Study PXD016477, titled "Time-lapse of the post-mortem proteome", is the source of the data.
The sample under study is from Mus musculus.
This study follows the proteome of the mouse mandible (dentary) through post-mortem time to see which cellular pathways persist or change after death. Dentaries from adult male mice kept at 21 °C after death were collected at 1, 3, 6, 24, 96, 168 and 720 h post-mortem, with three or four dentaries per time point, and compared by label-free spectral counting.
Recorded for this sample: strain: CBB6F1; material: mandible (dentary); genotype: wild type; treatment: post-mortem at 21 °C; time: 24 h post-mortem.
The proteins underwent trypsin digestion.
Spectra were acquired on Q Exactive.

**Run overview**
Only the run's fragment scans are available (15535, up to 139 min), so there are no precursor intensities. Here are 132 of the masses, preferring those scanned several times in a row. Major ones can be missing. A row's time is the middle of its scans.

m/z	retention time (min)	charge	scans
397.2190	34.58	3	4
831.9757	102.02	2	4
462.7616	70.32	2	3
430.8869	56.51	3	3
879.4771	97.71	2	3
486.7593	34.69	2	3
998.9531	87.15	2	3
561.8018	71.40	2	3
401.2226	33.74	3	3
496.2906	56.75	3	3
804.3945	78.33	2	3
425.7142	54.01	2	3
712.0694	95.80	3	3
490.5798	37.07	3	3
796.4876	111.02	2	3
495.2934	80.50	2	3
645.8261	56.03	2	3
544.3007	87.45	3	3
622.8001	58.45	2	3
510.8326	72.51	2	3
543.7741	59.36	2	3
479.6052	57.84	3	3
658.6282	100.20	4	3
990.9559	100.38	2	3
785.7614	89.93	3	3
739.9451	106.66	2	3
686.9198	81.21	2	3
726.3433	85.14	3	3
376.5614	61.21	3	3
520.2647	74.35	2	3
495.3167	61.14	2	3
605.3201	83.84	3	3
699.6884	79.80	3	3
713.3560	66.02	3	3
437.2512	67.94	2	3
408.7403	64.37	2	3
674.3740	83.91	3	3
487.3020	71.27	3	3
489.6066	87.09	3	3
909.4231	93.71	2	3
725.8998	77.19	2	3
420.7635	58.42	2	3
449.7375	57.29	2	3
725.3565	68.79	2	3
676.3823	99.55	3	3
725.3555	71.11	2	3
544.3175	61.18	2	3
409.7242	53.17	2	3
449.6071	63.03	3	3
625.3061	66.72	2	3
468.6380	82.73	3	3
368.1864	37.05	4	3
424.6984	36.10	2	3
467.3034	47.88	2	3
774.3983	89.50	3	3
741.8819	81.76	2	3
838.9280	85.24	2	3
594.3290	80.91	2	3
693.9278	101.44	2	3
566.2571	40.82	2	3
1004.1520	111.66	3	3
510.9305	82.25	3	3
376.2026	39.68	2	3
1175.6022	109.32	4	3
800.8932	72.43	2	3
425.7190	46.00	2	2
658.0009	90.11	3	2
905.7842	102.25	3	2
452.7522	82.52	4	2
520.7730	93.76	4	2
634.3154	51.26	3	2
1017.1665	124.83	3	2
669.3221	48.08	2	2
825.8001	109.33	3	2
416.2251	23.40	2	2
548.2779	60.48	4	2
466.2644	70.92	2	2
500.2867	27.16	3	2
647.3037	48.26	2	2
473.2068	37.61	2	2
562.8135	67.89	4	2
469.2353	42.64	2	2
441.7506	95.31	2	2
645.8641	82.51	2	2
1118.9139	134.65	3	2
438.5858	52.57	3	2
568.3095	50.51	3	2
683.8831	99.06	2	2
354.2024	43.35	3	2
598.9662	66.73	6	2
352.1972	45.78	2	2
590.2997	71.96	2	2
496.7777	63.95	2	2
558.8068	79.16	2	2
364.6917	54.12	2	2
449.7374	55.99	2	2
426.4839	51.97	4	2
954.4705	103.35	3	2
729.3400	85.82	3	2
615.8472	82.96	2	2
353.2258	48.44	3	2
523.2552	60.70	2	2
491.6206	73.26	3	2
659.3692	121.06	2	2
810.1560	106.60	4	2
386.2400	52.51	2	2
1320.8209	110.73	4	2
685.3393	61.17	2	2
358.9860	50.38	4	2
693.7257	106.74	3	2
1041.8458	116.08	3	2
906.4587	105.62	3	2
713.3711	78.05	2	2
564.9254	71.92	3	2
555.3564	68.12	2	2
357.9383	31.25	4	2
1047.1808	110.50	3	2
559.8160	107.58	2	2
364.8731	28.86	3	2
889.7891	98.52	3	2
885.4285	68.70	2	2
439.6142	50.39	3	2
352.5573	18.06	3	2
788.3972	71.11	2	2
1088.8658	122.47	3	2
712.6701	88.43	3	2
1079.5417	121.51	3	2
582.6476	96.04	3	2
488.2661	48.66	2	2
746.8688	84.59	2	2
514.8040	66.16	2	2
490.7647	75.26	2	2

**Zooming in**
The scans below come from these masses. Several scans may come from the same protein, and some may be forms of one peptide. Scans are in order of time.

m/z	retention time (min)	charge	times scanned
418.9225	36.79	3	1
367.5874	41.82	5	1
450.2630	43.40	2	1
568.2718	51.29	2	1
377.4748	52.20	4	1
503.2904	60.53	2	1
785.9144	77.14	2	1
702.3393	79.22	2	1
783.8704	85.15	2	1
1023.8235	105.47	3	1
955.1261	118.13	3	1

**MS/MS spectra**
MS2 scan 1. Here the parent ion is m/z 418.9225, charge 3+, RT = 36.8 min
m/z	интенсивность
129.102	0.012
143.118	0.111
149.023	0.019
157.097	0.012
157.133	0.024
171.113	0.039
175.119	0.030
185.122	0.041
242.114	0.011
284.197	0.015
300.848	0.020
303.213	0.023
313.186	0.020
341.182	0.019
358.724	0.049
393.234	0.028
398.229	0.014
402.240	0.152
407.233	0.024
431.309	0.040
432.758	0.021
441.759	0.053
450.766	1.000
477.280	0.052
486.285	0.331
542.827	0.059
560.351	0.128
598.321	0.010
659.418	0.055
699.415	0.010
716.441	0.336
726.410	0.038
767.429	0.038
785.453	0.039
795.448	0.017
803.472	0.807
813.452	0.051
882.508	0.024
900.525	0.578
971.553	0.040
Sequence: AVIAPSGVEKKR
P(correct): 99%
Alternatives: none
Ions assigned:
175.119 → y1
303.213 → y2
431.309 → y3
560.351 → y4
659.418 → y5
716.441 → y6
358.724 → y6(2+)
803.472 → y7
402.240 → y7(2+)
900.525 → y8
450.766 → y8(2+)
486.285 → y9(2+)
542.827 → y10(2+)
171.113 → b2
284.197 → b3
699.415 → y6-NH3
393.234 → y7-H2O(2+)
882.508 → y8-H2O
441.759 → y8-H2O(2+)
477.280 → y9-H2O(2+)
143.118 → a2
129.102 → internal-GV-CO
157.097 → internal-GV
242.114 → internal-PSG
341.182 → internal-PSGV
598.321 → internal-PSGVEK

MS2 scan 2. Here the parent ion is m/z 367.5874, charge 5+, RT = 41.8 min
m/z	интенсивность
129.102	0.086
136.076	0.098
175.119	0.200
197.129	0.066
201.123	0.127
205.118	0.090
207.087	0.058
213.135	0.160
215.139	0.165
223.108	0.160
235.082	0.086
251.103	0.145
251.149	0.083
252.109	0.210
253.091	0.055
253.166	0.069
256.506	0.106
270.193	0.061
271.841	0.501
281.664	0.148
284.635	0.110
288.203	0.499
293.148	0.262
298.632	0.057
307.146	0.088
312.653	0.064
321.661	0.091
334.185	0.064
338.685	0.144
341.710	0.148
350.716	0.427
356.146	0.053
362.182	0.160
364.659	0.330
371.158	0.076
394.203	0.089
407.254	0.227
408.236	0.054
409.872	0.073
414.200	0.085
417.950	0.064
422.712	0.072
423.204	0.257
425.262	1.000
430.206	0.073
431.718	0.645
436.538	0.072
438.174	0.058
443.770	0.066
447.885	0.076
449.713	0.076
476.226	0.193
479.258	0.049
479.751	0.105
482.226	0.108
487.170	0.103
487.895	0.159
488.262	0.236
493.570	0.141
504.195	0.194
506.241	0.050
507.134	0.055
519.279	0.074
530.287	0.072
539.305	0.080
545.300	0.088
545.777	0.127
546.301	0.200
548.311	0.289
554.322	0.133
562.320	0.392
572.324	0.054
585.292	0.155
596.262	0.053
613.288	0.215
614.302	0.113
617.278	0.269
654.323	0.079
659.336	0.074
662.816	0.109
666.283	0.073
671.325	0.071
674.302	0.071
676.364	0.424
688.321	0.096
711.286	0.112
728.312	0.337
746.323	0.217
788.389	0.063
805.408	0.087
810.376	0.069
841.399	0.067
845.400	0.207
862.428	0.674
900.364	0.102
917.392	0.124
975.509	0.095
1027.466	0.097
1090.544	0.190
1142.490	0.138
Sequence: IELHNHDLGENHHLR
P(correct): 99%
Alternatives: none
Ions assigned:
175.119 → y1
288.203 → y2
425.262 → y3
213.135 → y3(2+)
562.320 → y4
281.664 → y4(2+)
676.364 → y5
338.685 → y5(2+)
805.408 → y6
862.428 → y7
431.718 → y7(2+)
975.509 → y8
488.262 → y8(2+)
1090.544 → y9
545.777 → y9(2+)
614.302 → y10(2+)
409.872 → y10(3+)
671.325 → y11(2+)
447.885 → y11(3+)
493.570 → y12(3+)
430.206 → b7(2+)
270.193 → y2-H2O
407.254 → y3-H2O
408.236 → y3-NH3
545.300 → y4-NH3
659.336 → y5-NH3
394.203 → y6-H2O(2+)
845.400 → y7-NH3
422.712 → y7-H2O(2+)
423.204 → y7-NH3(2+)
479.258 → y8-H2O(2+)
479.751 → y8-NH3(2+)
662.816 → y11-NH3(2+)
841.399 → b7-H2O
215.139 → a2
251.149 → internal-LH
252.109 → internal-HN
253.091 → internal-HD
414.200 → internal-LGEN
438.174 → internal-GENH
504.195 → internal-HNHD

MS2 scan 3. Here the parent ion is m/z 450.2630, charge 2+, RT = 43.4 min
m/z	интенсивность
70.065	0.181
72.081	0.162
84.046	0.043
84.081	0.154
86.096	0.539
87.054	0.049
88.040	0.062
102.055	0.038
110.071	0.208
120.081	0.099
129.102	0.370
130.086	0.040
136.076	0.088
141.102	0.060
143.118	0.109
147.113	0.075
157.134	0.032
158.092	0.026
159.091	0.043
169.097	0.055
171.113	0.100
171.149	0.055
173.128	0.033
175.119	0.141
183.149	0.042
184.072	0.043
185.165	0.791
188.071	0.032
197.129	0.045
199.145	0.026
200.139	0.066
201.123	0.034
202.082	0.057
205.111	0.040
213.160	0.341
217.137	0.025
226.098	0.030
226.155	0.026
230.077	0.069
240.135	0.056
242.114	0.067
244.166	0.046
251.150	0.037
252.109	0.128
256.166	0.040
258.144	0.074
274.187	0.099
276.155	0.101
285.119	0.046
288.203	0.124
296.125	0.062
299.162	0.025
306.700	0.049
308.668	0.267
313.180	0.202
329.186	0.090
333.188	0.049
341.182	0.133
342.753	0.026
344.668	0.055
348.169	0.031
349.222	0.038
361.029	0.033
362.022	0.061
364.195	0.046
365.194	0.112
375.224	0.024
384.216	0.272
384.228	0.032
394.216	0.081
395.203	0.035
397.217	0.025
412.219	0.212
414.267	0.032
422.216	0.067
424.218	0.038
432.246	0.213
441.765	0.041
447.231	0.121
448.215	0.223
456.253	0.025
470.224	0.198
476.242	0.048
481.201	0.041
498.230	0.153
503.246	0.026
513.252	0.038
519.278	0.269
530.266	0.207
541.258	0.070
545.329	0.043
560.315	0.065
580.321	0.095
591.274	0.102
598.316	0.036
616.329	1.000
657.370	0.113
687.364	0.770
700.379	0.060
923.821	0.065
Sequence: VIAPSGVEK
P(correct): 99%
Alternatives: none
Ions assigned:
147.113 → y1
276.155 → y2
375.224 → y3
432.246 → y4
519.278 → y5
616.329 → y6
308.668 → y6(2+)
687.364 → y7
213.160 → b2
129.102 → y1-H2O
130.086 → y1-NH3
258.144 → y2-H2O
598.316 → y6-H2O
185.165 → a2
141.102 → internal-AP-CO
169.097 → internal-AP
242.114 → internal-PSG
341.182 → internal-PSGV
470.224 → internal-PSGVE
70.065 → immonium P
72.081 → immonium V
84.081 → immonium K-NH3
86.096 → immonium L/I
102.055 → immonium E

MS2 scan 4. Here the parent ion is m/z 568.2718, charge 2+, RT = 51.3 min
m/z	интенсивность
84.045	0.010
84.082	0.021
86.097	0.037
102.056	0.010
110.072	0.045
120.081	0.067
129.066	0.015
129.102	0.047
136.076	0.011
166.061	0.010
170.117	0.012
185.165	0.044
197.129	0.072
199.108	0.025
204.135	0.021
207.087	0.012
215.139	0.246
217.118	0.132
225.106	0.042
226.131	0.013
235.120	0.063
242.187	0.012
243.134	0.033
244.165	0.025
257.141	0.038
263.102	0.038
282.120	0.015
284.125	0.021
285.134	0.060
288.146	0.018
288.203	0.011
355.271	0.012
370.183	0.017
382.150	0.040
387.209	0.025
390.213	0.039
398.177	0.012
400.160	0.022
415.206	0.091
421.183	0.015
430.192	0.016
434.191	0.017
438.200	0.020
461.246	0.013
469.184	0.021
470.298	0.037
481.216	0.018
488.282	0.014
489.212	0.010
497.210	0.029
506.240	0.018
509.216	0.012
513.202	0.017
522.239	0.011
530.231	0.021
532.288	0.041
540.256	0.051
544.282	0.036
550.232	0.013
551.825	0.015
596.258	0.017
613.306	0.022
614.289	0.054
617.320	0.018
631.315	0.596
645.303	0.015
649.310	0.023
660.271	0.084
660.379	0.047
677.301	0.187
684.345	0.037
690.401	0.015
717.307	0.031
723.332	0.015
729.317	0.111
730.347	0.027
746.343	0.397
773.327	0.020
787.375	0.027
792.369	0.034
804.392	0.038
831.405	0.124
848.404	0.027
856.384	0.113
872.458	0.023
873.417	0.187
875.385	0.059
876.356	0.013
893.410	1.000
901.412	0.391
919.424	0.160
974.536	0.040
Sequence: EIFDSRGNPT
P(correct): 99%
Alternatives: none
Ions assigned:
217.118 → y2
544.282 → y5
631.315 → y6
746.343 → y7
893.410 → y8
243.134 → b2
919.424 → b8
199.108 → y2-H2O
613.306 → y6-H2O
614.289 → y6-NH3
729.317 → y7-NH3
438.200 → y8-H2O(2+)
730.347 → b6-H2O
787.375 → b7-H2O
901.412 → b8-H2O
102.056 → a1
215.139 → a2
263.102 → internal-FD
415.206 → internal-SRGN
84.045 → immonium E-H2O
86.097 → immonium L/I
120.081 → immonium F

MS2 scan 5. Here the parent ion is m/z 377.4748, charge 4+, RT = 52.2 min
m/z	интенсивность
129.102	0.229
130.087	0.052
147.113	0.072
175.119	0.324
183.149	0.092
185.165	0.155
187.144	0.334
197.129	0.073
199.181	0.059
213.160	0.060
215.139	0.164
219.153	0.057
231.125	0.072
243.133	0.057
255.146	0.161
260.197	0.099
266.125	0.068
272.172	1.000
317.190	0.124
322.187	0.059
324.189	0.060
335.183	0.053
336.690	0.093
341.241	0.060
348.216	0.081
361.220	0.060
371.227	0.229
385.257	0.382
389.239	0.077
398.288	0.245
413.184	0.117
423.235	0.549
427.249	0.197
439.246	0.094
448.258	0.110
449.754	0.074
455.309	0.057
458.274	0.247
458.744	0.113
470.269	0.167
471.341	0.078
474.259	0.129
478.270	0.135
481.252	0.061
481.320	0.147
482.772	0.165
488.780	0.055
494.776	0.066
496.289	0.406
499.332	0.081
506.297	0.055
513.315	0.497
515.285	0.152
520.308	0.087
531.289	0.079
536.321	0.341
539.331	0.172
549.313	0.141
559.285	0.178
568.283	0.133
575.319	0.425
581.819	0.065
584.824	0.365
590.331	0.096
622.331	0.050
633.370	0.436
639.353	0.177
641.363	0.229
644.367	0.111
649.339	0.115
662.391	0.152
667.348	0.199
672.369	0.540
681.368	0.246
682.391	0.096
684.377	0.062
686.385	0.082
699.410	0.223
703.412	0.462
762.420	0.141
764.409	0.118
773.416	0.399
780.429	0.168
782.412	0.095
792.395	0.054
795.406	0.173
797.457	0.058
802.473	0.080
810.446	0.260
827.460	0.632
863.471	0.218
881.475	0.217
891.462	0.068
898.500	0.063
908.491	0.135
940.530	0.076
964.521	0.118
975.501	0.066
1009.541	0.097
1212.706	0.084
Sequence: ITLSKHQSVQLPR
P(correct): 99%
Alternatives: none
Ions assigned:
175.119 → y1
272.172 → y2
385.257 → y3
513.315 → y4
699.410 → y6
827.460 → y7
964.521 → y8
482.772 → y8(2+)
322.187 → y8(3+)
590.331 → y10(2+)
215.139 → b2
448.258 → b8(2+)
255.146 → y2-NH3
496.289 → y4-NH3
682.391 → y6-NH3
810.446 → y7-NH3
474.259 → y8-NH3(2+)
581.819 → y10-NH3(2+)
197.129 → b2-H2O
662.391 → b6-H2O
439.246 → b8-H2O(2+)
488.780 → b9-H2O(2+)
187.144 → a2
481.252 → internal-SKHQ

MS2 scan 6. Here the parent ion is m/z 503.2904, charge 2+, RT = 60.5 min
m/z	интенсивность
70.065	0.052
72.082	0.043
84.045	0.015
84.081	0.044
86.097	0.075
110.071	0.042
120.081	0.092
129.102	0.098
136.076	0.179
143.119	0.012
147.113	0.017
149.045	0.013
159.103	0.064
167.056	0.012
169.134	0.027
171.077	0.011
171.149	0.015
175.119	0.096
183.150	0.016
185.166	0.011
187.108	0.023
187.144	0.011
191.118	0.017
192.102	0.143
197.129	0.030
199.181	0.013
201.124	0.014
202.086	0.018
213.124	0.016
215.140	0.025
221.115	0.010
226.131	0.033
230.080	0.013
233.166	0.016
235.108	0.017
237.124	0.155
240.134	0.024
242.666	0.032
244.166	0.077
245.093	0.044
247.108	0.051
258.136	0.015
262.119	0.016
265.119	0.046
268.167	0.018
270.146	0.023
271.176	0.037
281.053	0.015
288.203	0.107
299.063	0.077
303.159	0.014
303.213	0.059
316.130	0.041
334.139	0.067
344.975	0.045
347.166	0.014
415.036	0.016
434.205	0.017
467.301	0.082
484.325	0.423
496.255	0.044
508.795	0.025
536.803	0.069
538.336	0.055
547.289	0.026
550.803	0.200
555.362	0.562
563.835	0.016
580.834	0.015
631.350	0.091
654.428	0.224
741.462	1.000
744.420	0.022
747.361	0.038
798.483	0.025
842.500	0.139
Sequence: YTSVAPVLR
P(correct): 99%
Alternatives: none
Ions assigned:
175.119 → y1
288.203 → y2
484.325 → y4
242.666 → y4(2+)
555.362 → y5
654.428 → y6
741.462 → y7
265.119 → b2
271.176 → y2-NH3
467.301 → y4-NH3
538.336 → y5-NH3
247.108 → b2-H2O
334.139 → b3-H2O
237.124 → a2
169.134 → internal-PV-CO
187.108 → internal-SV
197.129 → internal-PV
268.167 → internal-VAP
70.065 → immonium P
72.082 → immonium V
86.097 → immonium L/I
136.076 → immonium Y

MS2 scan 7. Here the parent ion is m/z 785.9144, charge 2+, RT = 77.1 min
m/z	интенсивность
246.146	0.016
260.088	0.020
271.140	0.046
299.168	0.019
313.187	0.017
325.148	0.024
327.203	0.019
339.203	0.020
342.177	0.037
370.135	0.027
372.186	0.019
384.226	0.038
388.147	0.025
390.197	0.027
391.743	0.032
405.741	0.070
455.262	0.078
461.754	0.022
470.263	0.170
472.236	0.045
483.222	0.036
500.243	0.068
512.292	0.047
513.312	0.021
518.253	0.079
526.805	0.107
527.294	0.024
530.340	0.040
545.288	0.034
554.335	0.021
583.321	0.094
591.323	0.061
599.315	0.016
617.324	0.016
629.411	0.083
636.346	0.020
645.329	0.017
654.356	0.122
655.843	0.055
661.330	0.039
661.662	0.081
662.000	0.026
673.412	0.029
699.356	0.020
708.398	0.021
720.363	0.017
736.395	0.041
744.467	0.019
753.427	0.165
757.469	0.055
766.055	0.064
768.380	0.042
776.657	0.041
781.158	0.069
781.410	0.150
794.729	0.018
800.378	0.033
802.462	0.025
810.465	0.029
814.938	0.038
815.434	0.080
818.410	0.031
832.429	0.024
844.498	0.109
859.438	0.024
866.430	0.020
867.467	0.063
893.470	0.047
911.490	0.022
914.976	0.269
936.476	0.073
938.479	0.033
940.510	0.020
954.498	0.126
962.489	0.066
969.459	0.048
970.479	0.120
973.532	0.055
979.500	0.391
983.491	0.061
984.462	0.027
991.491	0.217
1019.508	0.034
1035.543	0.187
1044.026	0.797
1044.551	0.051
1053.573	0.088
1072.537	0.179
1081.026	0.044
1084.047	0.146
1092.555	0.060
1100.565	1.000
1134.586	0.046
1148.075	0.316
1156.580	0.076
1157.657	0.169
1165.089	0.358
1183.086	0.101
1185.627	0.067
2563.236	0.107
Sequence: AQAALQAVNSVQSGNL
P(correct): 99%
Alternatives: none
Ions assigned:
246.146 → y2
390.197 → y4
518.253 → y5
617.324 → y6
818.410 → y8
271.140 → b3
342.177 → b4
455.262 → b5
583.321 → b6
654.356 → b7
753.427 → b8
867.467 → b9
954.498 → b10
1053.573 → b11
372.186 → y4-H2O
500.243 → y5-H2O
599.315 → y6-H2O
800.378 → y8-H2O
325.148 → b4-NH3
636.346 → b7-H2O
736.395 → b8-NH3
936.476 → b10-H2O
1035.543 → b11-H2O

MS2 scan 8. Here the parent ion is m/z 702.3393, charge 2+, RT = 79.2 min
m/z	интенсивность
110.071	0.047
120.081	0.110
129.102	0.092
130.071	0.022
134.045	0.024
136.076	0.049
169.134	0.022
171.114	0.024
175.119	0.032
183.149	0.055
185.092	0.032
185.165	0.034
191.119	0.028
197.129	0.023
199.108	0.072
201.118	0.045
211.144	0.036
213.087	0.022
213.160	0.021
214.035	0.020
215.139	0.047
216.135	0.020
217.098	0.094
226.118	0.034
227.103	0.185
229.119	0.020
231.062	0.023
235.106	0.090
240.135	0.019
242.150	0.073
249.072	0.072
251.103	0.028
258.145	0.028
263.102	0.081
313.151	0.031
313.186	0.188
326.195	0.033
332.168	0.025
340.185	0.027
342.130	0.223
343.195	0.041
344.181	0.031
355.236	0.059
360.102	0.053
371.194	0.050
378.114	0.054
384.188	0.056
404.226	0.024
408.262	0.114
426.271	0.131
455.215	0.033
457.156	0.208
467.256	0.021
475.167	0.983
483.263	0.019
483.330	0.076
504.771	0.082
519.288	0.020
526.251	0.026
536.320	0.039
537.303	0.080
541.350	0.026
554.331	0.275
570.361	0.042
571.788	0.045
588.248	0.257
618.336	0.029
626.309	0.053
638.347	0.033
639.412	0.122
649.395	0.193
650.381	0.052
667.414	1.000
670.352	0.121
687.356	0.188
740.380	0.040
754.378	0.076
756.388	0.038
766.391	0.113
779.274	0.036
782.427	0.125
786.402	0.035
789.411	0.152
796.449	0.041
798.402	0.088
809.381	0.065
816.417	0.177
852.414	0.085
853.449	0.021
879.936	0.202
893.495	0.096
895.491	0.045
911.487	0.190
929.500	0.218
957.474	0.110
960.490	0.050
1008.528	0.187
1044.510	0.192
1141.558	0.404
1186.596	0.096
Sequence: FDPSKIQLPEDD
P(correct): 99%
Alternatives: none
Ions assigned:
134.045 → y1
249.072 → y2
378.114 → y3
475.167 → y4
588.248 → y5
957.474 → y8
1044.510 → y9
1141.558 → y10
263.102 → b2
816.417 → b7
929.500 → b8
231.062 → y2-H2O
360.102 → y3-H2O
457.156 → y4-H2O
670.352 → b6-H2O
798.402 → b7-H2O
911.487 → b8-H2O
1008.528 → b9-H2O
504.771 → b9-H2O(2+)
235.106 → a2
313.186 → internal-PSK
340.185 → internal-LPE
342.130 → internal-PED
426.271 → internal-PSKI
455.215 → internal-LPED
483.330 → internal-KIQL
554.331 → internal-PSKIQ
667.414 → internal-PSKIQL
120.081 → immonium F

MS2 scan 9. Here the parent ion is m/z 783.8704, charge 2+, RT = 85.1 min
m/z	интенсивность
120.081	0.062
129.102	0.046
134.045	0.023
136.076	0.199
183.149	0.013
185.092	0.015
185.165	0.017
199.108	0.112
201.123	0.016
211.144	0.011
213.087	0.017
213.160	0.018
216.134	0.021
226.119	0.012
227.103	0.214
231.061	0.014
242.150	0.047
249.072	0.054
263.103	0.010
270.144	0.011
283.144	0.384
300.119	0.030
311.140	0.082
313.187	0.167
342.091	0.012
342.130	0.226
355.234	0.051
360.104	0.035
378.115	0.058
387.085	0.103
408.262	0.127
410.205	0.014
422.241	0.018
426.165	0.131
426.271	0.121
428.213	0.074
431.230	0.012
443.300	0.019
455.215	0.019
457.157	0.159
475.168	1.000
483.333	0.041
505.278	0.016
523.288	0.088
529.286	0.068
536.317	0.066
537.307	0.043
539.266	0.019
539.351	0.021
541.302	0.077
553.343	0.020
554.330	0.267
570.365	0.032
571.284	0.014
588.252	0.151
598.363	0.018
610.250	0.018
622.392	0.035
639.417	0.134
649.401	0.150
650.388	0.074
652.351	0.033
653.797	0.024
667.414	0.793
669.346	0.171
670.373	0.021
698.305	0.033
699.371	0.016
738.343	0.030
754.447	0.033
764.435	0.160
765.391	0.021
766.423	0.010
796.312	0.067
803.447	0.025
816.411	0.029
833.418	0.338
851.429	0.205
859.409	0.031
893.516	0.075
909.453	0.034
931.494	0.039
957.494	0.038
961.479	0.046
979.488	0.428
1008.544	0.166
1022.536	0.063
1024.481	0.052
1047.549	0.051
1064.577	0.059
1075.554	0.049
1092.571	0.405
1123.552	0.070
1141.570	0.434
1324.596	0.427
Against scan 8, the neutral mass is about 163.06 Da heavier. The peaks in common include scan 8's y1, y2, y3, y4, y5, y8 and y10. Shifted by that mass: scan 8's b2 to 426.165 (b3 here), b7 to 979.488 (b8 here), b8 to 1092.571 (b9 here).
Sequence: YFDPSKIQLPEDD
P(correct): 99%
Alternatives: none
Ions assigned:
134.045 → y1
249.072 → y2
378.115 → y3
475.168 → y4
588.252 → y5
957.494 → y8
1141.570 → y10
571.284 → y10(2+)
311.140 → b2
426.165 → b3
610.250 → b5
738.343 → b6
851.429 → b7
979.488 → b8
1092.571 → b9
231.061 → y2-H2O
360.104 → y3-H2O
457.157 → y4-H2O
698.305 → y6-H2O
1123.552 → y10-H2O
833.418 → b7-H2O
961.479 → b8-H2O
1075.554 → b9-NH3
283.144 → a2
1064.577 → a9
183.149 → internal-LP-CO
185.092 → internal-PS
199.108 → internal-PE-CO
211.144 → internal-LP
213.087 → internal-DP
216.134 → internal-SK
227.103 → internal-PE
242.150 → internal-IQ
263.103 → internal-FD
300.119 → internal-DPS
313.187 → internal-PSK
342.130 → internal-PED
355.234 → internal-IQL
426.271 → internal-PSKI
428.213 → internal-DPSK
455.215 → internal-LPED
554.330 → internal-PSKIQ
667.414 → internal-PSKIQL
120.081 → immonium F
136.076 → immonium Y

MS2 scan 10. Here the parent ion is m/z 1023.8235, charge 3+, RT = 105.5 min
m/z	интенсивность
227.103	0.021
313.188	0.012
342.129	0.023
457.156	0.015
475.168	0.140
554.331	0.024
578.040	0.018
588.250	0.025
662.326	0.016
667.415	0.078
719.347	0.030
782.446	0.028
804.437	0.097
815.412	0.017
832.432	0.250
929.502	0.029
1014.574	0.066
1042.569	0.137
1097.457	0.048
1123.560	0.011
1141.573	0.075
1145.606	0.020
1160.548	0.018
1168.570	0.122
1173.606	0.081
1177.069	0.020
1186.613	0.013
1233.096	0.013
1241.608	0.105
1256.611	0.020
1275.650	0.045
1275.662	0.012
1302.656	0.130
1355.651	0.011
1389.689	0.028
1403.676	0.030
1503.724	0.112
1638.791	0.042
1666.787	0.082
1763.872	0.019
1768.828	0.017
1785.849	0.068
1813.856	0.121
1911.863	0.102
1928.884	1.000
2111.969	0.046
Relative to scan 9, this peptide measures about 1502.72 Da heavier. Shared peaks include that scan's y4, y5 and y10. Shifted by that mass: that scan's b2 to 1813.856 (b15 here), b3 to 1928.884 (b16 here).
Sequence: YREVNGLPIMESNYFDPSKIQLPEDD
P(correct): 99%
Alternatives: none
Ions assigned:
475.168 → y4
588.250 → y5
1141.573 → y10
1256.611 → y11
1403.676 → y12
662.326 → b5
719.347 → b6
832.432 → b7
1042.569 → b9
1173.606 → b10
1302.656 → b11
1389.689 → b12
1503.724 → b13
1666.787 → b14
1813.856 → b15
1928.884 → b16
1241.608 → b21(2+)
457.156 → y4-H2O
1123.560 → y10-H2O
815.412 → b7-NH3
1911.863 → b16-NH3
1168.570 → b20-H2O(2+)
1233.096 → b21-NH3(2+)
804.437 → a7
1014.574 → a9
1145.606 → a10
1638.791 → a14
227.103 → internal-PE
313.188 → internal-PSK
342.129 → internal-PED
554.331 → internal-PSKIQ
667.415 → internal-PSKIQL

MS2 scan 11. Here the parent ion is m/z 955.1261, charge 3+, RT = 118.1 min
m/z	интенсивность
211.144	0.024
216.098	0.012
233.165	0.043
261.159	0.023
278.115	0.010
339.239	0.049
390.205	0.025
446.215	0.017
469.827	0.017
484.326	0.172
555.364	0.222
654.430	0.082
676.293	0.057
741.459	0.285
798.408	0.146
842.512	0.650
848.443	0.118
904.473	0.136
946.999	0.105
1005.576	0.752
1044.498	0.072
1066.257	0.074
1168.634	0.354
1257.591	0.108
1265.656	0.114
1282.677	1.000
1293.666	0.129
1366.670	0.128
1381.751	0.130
Relative to scan 6, this peptide measures about 1857.79 Da heavier. Recurring here: that scan's y4, y5, y6 and y7.
Sequence: FIEMNTEEAANTMVNYYTSVAPVLR
P(correct): 90%
Alternatives: none
Ions assigned:
484.326 → y4
555.364 → y5
654.430 → y6
741.459 → y7
842.512 → y8
1005.576 → y9
1168.634 → y10
1282.677 → y11
1381.751 → y12
261.159 → b2
390.205 → b3
1265.656 → y11-NH3
798.408 → y14-H2O(2+)
233.165 → a2
216.098 → internal-NT
278.115 → internal-NY

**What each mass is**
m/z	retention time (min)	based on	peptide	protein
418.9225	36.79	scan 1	AVIAPSGVEKKR	Ndufb11
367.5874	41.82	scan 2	IELHNHDLGENHHLR	Ptbp1 (or a close relative)
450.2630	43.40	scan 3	VIAPSGVEK	Ndufb11
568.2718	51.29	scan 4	EIFDSRGNPT	Eno1
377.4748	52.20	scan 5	ITLSKHQSVQLPR	Ptbp1
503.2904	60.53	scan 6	YTSVAPVLR	Ptbp1
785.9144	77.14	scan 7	AQAALQAVNSVQSGNL	Ptbp1
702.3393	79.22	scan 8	FDPSKIQLPEDD	Ndufb11
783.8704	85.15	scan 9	YFDPSKIQLPEDD	Ndufb11
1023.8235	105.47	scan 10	YREVNGLPIMESNYFDPSKIQLPEDD	Ndufb11
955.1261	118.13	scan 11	FIEMNTEEAANTMVNYYTSVAPVLR	Ptbp1

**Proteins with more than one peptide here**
- Scans 1, 3, 8, 9 and 10: 5 peptides of NADH dehydrogenase [ubiquinone] 1 beta subcomplex subunit 11, mitochondrial (Ndufb11, O09111). These scans cover residues 34-45 and 126-151 of its 151 residues.
- Scans 2, 5, 6, 7 and 11: 5 peptides of Polypyrimidine tract-binding protein 1 (Ptbp1, P17225). These scans cover residues 97-121, 146-161, 430-442 and 533-547 of its 555 residues. 1 of the peptides could also come from a close relative.